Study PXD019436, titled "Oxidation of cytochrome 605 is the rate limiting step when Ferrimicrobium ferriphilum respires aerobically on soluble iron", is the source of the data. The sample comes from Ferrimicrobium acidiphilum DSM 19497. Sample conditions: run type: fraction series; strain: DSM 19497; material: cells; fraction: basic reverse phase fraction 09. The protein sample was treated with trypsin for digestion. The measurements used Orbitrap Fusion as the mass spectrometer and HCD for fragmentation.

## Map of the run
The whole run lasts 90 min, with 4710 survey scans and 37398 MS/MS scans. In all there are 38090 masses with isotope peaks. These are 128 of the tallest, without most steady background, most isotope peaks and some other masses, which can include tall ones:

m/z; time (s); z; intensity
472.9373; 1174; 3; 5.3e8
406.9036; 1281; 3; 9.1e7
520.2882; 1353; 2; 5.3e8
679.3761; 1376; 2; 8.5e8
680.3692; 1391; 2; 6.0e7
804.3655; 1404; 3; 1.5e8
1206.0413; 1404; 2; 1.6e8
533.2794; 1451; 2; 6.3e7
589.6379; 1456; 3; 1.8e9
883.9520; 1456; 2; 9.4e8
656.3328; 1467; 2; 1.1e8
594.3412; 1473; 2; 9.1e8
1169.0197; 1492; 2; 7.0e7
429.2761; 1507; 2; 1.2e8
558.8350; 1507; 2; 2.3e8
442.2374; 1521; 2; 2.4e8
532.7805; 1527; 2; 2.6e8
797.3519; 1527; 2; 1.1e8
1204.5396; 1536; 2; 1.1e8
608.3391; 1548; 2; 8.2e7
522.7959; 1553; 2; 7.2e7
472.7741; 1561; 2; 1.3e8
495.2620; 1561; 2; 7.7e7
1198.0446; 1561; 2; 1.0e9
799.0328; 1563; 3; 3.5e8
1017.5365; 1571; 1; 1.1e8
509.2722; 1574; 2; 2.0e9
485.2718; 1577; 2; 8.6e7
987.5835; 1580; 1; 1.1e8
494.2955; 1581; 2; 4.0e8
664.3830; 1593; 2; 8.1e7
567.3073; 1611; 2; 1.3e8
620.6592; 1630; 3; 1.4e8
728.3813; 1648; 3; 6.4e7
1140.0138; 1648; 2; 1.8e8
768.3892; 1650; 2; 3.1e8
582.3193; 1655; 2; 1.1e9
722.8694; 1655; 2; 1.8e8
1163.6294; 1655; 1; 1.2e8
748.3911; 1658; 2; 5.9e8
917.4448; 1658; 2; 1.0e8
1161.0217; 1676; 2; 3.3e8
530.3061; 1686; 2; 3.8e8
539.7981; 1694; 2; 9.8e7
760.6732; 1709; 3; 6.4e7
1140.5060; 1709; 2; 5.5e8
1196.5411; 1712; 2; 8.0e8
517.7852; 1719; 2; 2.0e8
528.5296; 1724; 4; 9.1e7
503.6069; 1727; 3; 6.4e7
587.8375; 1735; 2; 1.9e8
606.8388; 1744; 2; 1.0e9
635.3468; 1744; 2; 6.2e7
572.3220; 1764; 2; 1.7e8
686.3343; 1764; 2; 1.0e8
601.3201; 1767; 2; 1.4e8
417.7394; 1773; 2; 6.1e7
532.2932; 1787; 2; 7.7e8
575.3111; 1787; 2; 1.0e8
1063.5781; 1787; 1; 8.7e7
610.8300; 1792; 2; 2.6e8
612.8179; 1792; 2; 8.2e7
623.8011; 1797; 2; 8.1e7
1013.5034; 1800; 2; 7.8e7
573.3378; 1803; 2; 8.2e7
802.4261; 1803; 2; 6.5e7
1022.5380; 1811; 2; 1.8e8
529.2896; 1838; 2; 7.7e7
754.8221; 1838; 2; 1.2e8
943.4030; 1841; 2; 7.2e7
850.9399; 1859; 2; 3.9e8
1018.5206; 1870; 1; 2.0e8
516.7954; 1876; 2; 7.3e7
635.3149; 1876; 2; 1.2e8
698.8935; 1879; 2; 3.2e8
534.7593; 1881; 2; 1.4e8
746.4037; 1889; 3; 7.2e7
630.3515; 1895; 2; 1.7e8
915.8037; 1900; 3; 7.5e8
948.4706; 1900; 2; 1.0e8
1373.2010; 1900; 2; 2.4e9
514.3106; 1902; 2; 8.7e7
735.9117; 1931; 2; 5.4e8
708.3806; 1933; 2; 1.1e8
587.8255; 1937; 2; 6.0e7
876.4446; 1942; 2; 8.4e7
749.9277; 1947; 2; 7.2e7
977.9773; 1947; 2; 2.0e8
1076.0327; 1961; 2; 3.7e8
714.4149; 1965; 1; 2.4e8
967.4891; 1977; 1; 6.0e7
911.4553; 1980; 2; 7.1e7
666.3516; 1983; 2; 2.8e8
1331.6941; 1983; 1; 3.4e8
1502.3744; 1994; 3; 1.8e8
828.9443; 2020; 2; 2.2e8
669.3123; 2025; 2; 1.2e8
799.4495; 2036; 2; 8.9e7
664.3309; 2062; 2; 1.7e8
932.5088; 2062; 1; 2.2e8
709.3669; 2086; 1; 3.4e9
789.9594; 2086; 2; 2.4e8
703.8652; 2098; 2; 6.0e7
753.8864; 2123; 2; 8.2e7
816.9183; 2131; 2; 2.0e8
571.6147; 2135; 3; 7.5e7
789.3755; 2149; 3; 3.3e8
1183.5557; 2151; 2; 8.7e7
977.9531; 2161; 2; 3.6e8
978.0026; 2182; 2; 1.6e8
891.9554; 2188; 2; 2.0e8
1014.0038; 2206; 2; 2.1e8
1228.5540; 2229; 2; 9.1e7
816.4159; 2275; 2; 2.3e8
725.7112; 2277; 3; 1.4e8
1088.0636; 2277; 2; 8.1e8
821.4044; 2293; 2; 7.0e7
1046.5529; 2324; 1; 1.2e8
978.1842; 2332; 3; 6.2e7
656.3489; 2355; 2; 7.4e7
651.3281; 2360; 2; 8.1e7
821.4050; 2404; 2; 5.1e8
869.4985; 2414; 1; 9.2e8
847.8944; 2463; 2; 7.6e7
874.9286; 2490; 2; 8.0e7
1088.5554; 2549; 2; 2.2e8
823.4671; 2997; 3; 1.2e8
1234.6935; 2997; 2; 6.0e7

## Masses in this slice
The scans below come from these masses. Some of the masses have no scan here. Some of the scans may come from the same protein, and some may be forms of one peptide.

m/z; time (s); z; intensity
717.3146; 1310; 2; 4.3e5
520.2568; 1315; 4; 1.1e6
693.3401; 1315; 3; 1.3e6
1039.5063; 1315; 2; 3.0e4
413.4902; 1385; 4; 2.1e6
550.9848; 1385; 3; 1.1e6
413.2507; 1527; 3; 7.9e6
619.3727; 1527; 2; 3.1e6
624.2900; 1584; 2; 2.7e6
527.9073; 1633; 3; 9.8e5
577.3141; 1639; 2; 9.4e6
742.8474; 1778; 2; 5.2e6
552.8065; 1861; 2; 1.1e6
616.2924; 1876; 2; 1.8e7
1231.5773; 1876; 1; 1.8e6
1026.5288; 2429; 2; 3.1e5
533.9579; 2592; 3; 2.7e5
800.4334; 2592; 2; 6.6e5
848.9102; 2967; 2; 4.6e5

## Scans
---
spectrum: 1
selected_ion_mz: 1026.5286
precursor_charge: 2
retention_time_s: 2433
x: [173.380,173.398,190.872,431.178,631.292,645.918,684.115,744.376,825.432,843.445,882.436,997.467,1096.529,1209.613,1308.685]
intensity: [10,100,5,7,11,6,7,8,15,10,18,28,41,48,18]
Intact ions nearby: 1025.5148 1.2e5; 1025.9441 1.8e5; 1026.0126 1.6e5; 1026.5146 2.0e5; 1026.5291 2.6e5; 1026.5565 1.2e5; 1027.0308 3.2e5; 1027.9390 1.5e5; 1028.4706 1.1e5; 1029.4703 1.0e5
Possible sequences:
1) SLISDDLVIVDGYSGVSGAGK, probability 90%
Ions assigned: 431.178 [int. ISDD], 631.292 [b6+], 744.376 [b7+], 825.432 [b8-H2O+], 843.445 [b8+], 882.436 [y10+], 997.467 [y11+], 1096.529 [y12+], 1209.613 [y13+], 1308.685 [y14+]

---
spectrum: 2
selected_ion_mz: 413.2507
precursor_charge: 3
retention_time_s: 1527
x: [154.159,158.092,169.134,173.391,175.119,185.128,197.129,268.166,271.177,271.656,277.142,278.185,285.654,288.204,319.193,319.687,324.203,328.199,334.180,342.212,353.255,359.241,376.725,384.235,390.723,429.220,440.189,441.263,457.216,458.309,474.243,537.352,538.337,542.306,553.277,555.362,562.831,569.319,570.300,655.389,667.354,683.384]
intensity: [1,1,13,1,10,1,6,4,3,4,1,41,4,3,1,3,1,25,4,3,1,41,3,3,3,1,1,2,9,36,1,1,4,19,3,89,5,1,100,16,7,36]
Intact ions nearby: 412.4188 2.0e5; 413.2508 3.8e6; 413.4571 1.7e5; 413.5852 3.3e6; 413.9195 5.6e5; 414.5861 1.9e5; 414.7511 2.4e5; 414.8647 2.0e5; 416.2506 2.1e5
Possible sequences:
1) LNRGEIPVALR, probability 99%
Ions assigned: 158.092 [y1-NH3+], 169.134 [int. PV-CO], 175.119 [y1+], 185.128 [int. AL], 197.129 [int. PV], 268.166 [int. PVA], 271.177 [y2-NH3+], 277.142 [b5-NH3++], 278.185 [y5++], 285.654 [b5++], 288.204 [y2+], 342.212 [y3-NH3+], 359.241 [y3+], 384.235 [b3+], 390.723 [b7++], 457.216 [int. NRGE], 458.309 [y4+], 538.337 [y5-NH3+], 542.306 [a5+], 553.277 [b5-NH3+], 555.362 [y5+], 562.831 [y10++], 570.300 [b5+], 655.389 [a6+], 683.384 [b6+]

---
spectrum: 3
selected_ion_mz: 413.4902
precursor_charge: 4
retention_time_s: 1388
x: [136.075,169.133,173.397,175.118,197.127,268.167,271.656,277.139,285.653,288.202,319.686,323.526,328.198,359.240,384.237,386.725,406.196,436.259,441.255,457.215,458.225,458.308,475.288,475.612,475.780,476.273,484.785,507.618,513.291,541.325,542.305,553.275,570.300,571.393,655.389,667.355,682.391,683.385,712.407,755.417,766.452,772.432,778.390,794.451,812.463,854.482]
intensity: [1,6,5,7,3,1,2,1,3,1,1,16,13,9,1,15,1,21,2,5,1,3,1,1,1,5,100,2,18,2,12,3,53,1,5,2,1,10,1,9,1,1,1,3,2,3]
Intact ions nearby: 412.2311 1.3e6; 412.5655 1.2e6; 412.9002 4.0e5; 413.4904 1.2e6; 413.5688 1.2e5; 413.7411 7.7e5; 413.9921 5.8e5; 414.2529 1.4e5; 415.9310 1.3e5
Compared with scan 2, this peptide measures about 413.20 Da heavier. Recurring here: that scan's b3+, b5+, b5++, b6+ and y1+. Shifted by that mass, divided by the ion's charge: that scan's y3+ to 772.432 (y6+ here), y5++ to 484.785 (y8++ here).
Possible sequences:
1) LNRGEIPVALRQER, probability 99%
Ions assigned: 169.133 [int. PV-CO], 175.118 [y1+], 197.127 [int. PV], 268.167 [int. PVA], 277.139 [b5-NH3++], 285.653 [b5++], 323.526 [y8+++], 384.237 [b3+], 386.725 [y6++], 436.259 [y7++], 441.255 [b4+], 457.215 [int. NRGE], 475.780 [b9++], 476.273 [y8-NH3++], 484.785 [y8++], 513.291 [y13+++], 541.325 [y9++], 542.305 [a5+], 553.275 [b5-NH3+], 570.300 [b5+], 655.389 [a6+], 683.385 [b6+], 712.407 [y12++], 755.417 [y6-NH3+], 772.432 [y6+], 854.482 [y7-NH3+]

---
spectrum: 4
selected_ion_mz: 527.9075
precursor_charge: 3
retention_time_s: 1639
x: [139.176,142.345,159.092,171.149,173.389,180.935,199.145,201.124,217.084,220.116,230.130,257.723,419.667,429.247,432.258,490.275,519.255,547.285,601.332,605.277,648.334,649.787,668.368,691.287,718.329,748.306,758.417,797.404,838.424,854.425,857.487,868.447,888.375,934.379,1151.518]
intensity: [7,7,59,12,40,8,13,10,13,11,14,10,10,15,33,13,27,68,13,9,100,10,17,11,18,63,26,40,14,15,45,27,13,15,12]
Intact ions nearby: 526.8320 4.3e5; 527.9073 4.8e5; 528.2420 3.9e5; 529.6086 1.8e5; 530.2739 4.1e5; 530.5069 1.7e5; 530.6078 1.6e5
Possible sequences:
1) FHGYDAGWTDSAVR, probability 90%
Ions assigned: 159.092 [immonium W], 217.084 [int. TD], 432.258 [y4+], 547.285 [y5+], 648.334 [y6+], 691.287 [b6+], 748.306 [b7+], 934.379 [b8+]

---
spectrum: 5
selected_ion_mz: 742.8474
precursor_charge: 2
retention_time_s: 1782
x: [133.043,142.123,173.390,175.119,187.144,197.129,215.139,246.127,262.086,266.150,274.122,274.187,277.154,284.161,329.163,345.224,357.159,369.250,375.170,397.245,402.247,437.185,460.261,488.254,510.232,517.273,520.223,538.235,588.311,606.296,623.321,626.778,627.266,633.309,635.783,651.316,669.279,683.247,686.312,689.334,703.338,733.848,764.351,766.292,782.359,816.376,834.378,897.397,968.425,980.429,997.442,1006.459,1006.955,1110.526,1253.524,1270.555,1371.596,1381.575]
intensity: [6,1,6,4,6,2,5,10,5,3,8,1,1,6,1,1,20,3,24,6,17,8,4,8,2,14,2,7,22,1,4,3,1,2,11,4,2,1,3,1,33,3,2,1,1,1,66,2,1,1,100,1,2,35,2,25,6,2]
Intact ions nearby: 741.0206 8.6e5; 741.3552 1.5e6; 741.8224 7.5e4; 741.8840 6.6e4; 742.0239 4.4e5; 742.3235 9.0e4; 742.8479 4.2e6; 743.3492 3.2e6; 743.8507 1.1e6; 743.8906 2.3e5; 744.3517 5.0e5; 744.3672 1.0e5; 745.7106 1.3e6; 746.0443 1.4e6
Possible sequences:
1) ITC[Carbamidomethyl]LYMDAN[Deamidated]GAVR, probability 99%
Ions assigned: 133.043 [immonium C(cam)], 175.119 [y1+], 187.144 [a2+], 197.129 [b2-H2O+], 215.139 [b2+], 246.127 [int. C[Carbamidomethyl]L-CO], 262.086 [int. TC[Carbamidomethyl]], 274.122 [int. C[Carbamidomethyl]L], 274.187 [y2+], 277.154 [int. LY], 345.224 [y3+], 357.159 [b3-H2O+], 375.170 [b3+], 402.247 [y4+], 437.185 [int. C[Carbamidomethyl]LY], 460.261 [a4+], 488.254 [b4+], 517.273 [y5+], 538.235 [int. TC[Carbamidomethyl]LY], 588.311 [y6+], 623.321 [a5+], 626.778 [y11-H2O++], 627.266 [y11-NH3++], 633.309 [b5-H2O+], 635.783 [y11++], 651.316 [b5+], 686.312 [y12++], 703.338 [y7+], 733.848 [p-H2O++], 764.351 [b6-H2O+], 782.359 [b6+], 834.378 [y8+], 968.425 [b8+], 997.442 [y9+], 1110.526 [y10+], 1253.524 [y11-NH3+], 1270.555 [y11+], 1371.596 [y12+]

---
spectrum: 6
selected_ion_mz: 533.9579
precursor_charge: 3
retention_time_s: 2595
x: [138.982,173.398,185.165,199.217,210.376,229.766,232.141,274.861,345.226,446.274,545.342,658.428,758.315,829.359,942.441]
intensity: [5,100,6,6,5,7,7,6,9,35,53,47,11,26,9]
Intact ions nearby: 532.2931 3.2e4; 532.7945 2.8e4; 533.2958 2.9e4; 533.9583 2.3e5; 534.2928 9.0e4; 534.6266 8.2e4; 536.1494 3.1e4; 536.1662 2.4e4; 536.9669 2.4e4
Possible sequences:
1) LQ[Deamidated]EDGVDALLVTLGR, probability 90%
Ions assigned: 232.141 [y2+], 345.226 [y3+], 446.274 [y4+], 545.342 [y5+], 658.428 [y6+], 758.315 [b7+], 829.359 [b8+], 942.441 [b9+]

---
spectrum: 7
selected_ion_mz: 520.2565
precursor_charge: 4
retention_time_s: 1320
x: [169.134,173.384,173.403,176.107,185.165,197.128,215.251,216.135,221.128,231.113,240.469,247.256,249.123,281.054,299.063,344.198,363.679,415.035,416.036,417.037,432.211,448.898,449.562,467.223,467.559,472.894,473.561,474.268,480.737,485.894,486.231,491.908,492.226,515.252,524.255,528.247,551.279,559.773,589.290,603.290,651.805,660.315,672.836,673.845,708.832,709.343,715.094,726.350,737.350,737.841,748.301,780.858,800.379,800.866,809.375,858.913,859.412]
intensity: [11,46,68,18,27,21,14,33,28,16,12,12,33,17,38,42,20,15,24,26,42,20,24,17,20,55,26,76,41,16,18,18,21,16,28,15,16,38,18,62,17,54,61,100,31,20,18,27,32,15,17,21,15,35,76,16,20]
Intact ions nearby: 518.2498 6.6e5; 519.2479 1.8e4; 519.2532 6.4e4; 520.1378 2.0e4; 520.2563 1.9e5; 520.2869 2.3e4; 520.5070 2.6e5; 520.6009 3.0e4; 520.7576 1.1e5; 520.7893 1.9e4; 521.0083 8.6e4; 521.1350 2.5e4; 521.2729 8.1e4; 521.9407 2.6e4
Possible sequences:
1) FTIVGSGPNSASPHHDPTTR, probability 99%
Ions assigned: 221.128 [a2+], 231.113 [b2-H2O+], 249.123 [b2+], 344.198 [b3-H2O+], 363.679 [y6++], 432.211 [y7++], 472.894 [y13+++], 474.268 [y4+], 480.737 [y8++], 491.908 [y14+++], 515.252 [y9-H2O++], 524.255 [y9++], 559.773 [y10++], 589.290 [y5+], 603.290 [y11++], 651.805 [y12-NH3++], 660.315 [y12++], 708.832 [y13++], 726.350 [y6+], 737.350 [y14++], 780.858 [y15++], 800.379 [y16-H2O++], 800.866 [y16-NH3++], 809.375 [y16++], 858.913 [y17++], 859.412 [y17++ isotope]

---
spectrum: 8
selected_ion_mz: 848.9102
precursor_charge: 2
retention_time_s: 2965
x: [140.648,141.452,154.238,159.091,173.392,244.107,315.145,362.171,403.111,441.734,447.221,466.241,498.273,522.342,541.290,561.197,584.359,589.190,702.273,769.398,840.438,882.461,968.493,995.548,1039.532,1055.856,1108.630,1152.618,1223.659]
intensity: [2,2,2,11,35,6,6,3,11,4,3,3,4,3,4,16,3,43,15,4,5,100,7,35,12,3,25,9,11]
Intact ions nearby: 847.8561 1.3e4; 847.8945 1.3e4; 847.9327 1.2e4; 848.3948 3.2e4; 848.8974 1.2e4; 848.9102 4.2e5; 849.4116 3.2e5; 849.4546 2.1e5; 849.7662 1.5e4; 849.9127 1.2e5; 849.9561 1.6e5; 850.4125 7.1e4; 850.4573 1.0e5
Possible sequences:
1) C[Pyro-carbamidomethyl]MAGWLLPLMGHATR, probability 35%
Ions assigned: 159.091 [immonium W], 244.107 [int. GW], 315.145 [int. AGW], 403.111 [b4+], 441.734 [y8++], 498.273 [y9++], 561.197 [a5+], 589.190 [b5+], 702.273 [b6+], 882.461 [y8+], 995.548 [y9+], 1108.630 [y10+]

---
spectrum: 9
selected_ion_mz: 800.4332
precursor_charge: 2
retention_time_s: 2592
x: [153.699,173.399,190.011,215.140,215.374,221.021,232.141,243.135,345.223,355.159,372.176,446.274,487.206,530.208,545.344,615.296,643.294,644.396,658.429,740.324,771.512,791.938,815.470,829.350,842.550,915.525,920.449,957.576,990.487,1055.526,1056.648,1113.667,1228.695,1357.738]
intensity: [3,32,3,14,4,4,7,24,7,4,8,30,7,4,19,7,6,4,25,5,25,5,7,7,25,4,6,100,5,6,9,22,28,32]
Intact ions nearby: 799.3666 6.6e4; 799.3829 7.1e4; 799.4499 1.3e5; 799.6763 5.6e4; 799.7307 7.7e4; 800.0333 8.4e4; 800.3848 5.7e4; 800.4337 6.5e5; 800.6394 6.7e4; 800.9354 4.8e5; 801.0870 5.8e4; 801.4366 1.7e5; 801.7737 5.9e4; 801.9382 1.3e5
The same neutral mass as scan 6, at another charge and at about the same time. The peaks in common include scan 6's b8+, y2+, y3+, y4+, y5+ and y6+.
Possible sequences:
1) LQ[Deamidated]EDGVDALLVTLGR, probability 95%
Ions assigned: 215.140 [a2+], 232.141 [y2+], 243.135 [b2+], 345.223 [y3+], 372.176 [b3+], 446.274 [y4+], 487.206 [b4+], 545.344 [y5+], 615.296 [a6+], 643.294 [b6+], 658.429 [y6+], 771.512 [y7+], 829.350 [b8+], 842.550 [y8+], 957.576 [y9+], 1055.526 [b10+], 1056.648 [y10+], 1113.667 [y11+], 1228.695 [y12+], 1357.738 [y13+]

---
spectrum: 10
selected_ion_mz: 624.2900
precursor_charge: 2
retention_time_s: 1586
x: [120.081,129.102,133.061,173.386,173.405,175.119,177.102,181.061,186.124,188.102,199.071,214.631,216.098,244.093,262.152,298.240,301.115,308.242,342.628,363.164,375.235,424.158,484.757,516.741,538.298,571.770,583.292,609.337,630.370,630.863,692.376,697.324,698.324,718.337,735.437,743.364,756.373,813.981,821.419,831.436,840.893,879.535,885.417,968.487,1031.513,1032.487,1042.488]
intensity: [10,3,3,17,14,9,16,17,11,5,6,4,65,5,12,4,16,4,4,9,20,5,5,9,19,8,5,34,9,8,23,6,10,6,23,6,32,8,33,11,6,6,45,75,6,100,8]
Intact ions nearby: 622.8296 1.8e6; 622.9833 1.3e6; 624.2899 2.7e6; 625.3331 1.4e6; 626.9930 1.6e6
Possible sequences:
1) SQFEM[Oxidation]AYLSR, probability 99%
Ions assigned: 120.081 [immonium F], 175.119 [y1+], 188.102 [a2+], 199.071 [b2-NH3+], 216.098 [b2+], 262.152 [y2+], 363.164 [b3+], 375.235 [y3+], 516.741 [y8++], 538.298 [y4+], 571.770 [y9-H2O++], 609.337 [y5+], 692.376 [y6-CH4SO+], 756.373 [y6+], 821.419 [y7-CH4SO+], 885.417 [y7+], 968.487 [y8-CH4SO+], 1032.487 [y8+]

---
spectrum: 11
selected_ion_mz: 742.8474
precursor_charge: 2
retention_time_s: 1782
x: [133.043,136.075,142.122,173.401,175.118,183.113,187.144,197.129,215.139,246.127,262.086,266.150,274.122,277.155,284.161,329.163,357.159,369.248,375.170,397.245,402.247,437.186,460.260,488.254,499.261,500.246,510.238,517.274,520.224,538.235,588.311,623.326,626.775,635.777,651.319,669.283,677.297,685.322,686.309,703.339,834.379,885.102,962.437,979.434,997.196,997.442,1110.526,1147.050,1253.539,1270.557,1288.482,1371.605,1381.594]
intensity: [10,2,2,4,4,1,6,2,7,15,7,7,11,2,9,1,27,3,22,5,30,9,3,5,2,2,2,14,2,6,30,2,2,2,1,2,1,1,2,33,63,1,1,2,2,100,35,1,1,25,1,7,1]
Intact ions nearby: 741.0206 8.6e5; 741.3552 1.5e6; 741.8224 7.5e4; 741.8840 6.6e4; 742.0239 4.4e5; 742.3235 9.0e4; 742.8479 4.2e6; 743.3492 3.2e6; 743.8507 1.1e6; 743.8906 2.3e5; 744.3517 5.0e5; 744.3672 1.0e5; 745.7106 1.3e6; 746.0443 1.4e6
The same precursor as scan 5 and at about the same time. The peaks in common include scan 5's y7+, y8+, y9+, y10+, y11+, y11++, y12+ and y12++.
Possible sequences:
1) ITC[Carbamidomethyl]LYMDAN[Deamidated]GAVR, probability 99%
Ions assigned: 133.043 [immonium C(cam)], 136.075 [immonium Y], 175.118 [y1+], 187.144 [a2+], 197.129 [b2-H2O+], 215.139 [b2+], 246.127 [int. C[Carbamidomethyl]L-CO], 262.086 [int. TC[Carbamidomethyl]], 274.122 [int. C[Carbamidomethyl]L], 277.155 [int. LY], 357.159 [b3-H2O+], 375.170 [b3+], 402.247 [y4+], 437.186 [int. C[Carbamidomethyl]LY], 460.260 [a4+], 488.254 [b4+], 500.246 [y5-NH3+], 517.274 [y5+], 538.235 [int. TC[Carbamidomethyl]LY], 588.311 [y6+], 623.326 [a5+], 626.775 [y11-H2O++], 635.777 [y11++], 651.319 [b5+], 677.297 [y12-H2O++], 685.322 [y7-H2O+], 686.309 [y12++], 703.339 [y7+], 834.379 [y8+], 979.434 [y9-H2O+], 997.442 [y9+], 1110.526 [y10+], 1253.539 [y11-NH3+], 1270.557 [y11+], 1371.605 [y12+]

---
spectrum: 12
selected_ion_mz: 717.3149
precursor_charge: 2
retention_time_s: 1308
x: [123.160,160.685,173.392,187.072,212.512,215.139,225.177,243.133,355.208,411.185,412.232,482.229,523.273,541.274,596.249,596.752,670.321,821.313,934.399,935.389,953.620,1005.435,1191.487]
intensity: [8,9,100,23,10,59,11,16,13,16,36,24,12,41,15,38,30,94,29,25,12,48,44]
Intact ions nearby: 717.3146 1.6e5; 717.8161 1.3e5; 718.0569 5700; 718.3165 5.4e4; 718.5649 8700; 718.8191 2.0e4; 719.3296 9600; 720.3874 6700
Possible sequences:
1) EIGEALC[Trioxidation]EEGHAK, probability 90%
Ions assigned: 187.072 [int. GE], 215.139 [a2+], 243.133 [b2+], 355.208 [y3+], 411.185 [b4-H2O+], 412.232 [y4+], 482.229 [b5-H2O+], 523.273 [y5-H2O+], 541.274 [y5+], 596.249 [y11++], 670.321 [y6+], 821.313 [y7+], 934.399 [y8+], 1005.435 [y9+], 1191.487 [y11+]

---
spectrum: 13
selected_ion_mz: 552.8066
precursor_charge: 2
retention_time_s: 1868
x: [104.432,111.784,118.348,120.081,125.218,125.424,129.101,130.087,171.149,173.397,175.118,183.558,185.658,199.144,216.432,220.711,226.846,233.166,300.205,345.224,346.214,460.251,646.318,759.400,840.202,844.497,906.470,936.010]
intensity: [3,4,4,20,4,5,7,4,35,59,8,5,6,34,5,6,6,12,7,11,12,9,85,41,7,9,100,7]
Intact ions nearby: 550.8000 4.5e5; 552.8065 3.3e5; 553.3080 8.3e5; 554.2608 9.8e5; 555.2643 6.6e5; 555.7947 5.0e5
Possible sequences:
1) VVFLGEDVAR, probability 99%
Ions assigned: 120.081 [immonium F], 171.149 [a2+], 175.118 [y1+], 199.144 [b2+], 345.224 [y3+], 346.214 [b3+], 460.251 [y4+], 646.318 [y6+], 759.400 [y7+], 906.470 [y8+]

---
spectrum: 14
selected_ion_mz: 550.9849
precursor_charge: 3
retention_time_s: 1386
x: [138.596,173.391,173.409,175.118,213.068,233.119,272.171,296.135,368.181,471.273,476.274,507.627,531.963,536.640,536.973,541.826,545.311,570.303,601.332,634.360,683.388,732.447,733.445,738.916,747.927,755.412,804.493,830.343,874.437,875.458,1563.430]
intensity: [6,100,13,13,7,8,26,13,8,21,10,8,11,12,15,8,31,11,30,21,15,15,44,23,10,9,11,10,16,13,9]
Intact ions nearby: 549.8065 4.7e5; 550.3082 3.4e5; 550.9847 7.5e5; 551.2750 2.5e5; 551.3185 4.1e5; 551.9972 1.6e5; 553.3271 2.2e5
Same neutral mass as scan 3, at another charge and at about the same time. Recurring here: that scan's b5+, b6+ and y1+.
Possible sequences:
1) LNRGEIPVALRQER, probability 90%
Ions assigned: 175.118 [y1+], 476.274 [y8-NH3++], 545.311 [p-NH3+++], 570.303 [b5+], 634.360 [y11++], 683.388 [b6+], 738.916 [b13++], 755.412 [y6-NH3+]

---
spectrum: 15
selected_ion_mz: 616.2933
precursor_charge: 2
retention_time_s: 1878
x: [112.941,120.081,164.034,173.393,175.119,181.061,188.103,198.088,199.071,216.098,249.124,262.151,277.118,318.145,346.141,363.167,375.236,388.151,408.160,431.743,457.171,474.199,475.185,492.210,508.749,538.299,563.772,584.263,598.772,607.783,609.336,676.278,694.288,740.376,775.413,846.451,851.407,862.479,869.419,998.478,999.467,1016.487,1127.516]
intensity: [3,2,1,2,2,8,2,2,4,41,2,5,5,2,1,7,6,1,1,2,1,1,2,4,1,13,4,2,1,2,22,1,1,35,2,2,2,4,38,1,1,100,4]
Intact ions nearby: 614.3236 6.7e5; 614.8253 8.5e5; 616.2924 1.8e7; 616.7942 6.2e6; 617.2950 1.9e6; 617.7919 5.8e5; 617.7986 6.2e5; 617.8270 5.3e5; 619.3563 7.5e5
Compared with scan 10, the neutral mass is about 15.99 Da lighter. Shared peaks include that scan's b2+, b3+, y1+, y2+, y3+, y4+ and y5+. Moved by the same mass, divided by the ion's charge: that scan's y6+ to 740.376, y7+ to 869.419, y8+ to 1016.487, y8++ to 508.749.
Possible sequences:
1) SQFEMAYLSR, probability 99%
Ions assigned: 120.081 [immonium F], 175.119 [y1+], 188.103 [a2+], 198.088 [b2-H2O+], 199.071 [b2-NH3+], 216.098 [b2+], 249.124 [int. FE-CO], 262.151 [y2+], 277.118 [int. FE], 346.141 [b3-NH3+], 363.167 [b3+], 375.236 [y3+], 408.160 [int. FEM], 474.199 [b4-H2O+], 475.185 [b4-NH3+], 492.210 [b4+], 508.749 [y8++], 538.299 [y4+], 563.772 [y9-H2O++], 607.783 [p-NH3++], 609.336 [y5+], 676.278 [b6-H2O+], 694.288 [b6+], 740.376 [y6+], 851.407 [y7-H2O+], 869.419 [y7+], 998.478 [y8-H2O+], 999.467 [y8-NH3+], 1016.487 [y8+], 1127.516 [y9-NH3+]

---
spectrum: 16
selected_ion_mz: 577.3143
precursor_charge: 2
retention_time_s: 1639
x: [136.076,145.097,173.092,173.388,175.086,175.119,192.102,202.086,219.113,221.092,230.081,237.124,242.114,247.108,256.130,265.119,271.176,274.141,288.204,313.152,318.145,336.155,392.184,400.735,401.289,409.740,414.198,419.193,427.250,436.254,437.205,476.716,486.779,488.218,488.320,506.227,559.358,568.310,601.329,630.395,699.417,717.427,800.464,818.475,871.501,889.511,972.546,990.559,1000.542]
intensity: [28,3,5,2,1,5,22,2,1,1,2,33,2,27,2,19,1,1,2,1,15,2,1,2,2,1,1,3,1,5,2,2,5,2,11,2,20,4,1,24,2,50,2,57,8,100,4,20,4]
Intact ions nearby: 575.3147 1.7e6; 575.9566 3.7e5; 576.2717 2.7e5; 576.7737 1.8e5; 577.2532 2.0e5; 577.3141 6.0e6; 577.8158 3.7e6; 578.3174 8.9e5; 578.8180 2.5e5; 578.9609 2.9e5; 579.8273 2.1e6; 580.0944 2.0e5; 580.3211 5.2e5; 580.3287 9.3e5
Possible sequences:
1) YTATSAASILR, probability 99%
Ions assigned: 136.076 [immonium Y], 145.097 [int. TA-CO], 173.092 [int. TA], 175.119 [y1+], 237.124 [a2+], 247.108 [b2-H2O+], 256.130 [int. TAT-H2O], 265.119 [b2+], 271.176 [y2-NH3+], 274.141 [int. TAT], 288.204 [y2+], 318.145 [b3-H2O+], 336.155 [b3+], 400.735 [y8-H2O++], 401.289 [y3+], 409.740 [y8++], 419.193 [b4-H2O+], 436.254 [y9-H2O++], 437.205 [b4+], 486.779 [y10-H2O++], 488.320 [y4+], 506.227 [b5-H2O+], 559.358 [y5+], 568.310 [p-H2O++], 630.395 [y6+], 699.417 [y7-H2O+], 717.427 [y7+], 800.464 [y8-H2O+], 818.475 [y8+], 871.501 [y9-H2O+], 889.511 [y9+], 972.546 [y10-H2O+], 990.559 [y10+]

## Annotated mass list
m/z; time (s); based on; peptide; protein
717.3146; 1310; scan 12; EIGEALC[Trioxidation]EEGHAK; Putative peptidase (A0A0D8FXW7)
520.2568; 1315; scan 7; FTIVGSGPNSASPHHDPTTR; Putative peptidase (A0A0D8FXW7)
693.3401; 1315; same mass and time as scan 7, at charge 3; FTIVGSGPNSASPHHDPTTR; Putative peptidase (A0A0D8FXW7)
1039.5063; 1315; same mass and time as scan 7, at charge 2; FTIVGSGPNSASPHHDPTTR; Putative peptidase (A0A0D8FXW7)
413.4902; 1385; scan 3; LNRGEIPVALRQER; Putative peptidase (A0A0D8FXW7)
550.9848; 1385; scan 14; LNRGEIPVALRQER; Putative peptidase (A0A0D8FXW7)
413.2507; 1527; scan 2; LNRGEIPVALR; Putative peptidase (A0A0D8FXW7)
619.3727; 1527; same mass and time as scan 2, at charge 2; LNRGEIPVALR; Putative peptidase (A0A0D8FXW7)
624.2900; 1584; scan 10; SQFEM[Oxidation]AYLSR; Putative peptidase (A0A0D8FXW7)
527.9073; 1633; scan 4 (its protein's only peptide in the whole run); FHGYDAGWTDSAVR; cca (rests on one peptide)
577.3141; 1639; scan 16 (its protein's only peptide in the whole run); YTATSAASILR; kdpB1 (rests on one peptide)
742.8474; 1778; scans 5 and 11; ITC[Carbamidomethyl]LYMDAN[Deamidated]GAVR; Putative peptidase (A0A0D8FXW7)
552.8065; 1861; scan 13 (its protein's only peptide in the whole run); VVFLGEDVAR; bfmBAB (rests on one peptide)
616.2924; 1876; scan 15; SQFEMAYLSR; Putative peptidase (A0A0D8FXW7)
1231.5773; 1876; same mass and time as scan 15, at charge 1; SQFEMAYLSR; Putative peptidase (A0A0D8FXW7)
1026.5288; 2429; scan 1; SLISDDLVIVDGYSGVSGAGK; argC
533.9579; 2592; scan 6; LQ[Deamidated]EDGVDALLVTLGR; Putative peptidase (A0A0D8FXW7)
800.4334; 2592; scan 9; LQ[Deamidated]EDGVDALLVTLGR; Putative peptidase (A0A0D8FXW7)
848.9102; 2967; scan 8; C[Pyro-carbamidomethyl]MAGWLLPLMGHATR (only a guess); Putative peptidase (A0A0D8FXW7), if the peptide is right

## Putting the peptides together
- Scans 2, 3, 5, 6, 7, 9, 10, 11, 12, 14 and 15: 7 peptides of Putative peptidase (FEAC_01050, A0A0D8FXW7). These scans cover residues 5-14, 22-36, 52-64, 165-178, 183-195 and 198-217 of its 374 residues. Scan 8 may belong here too.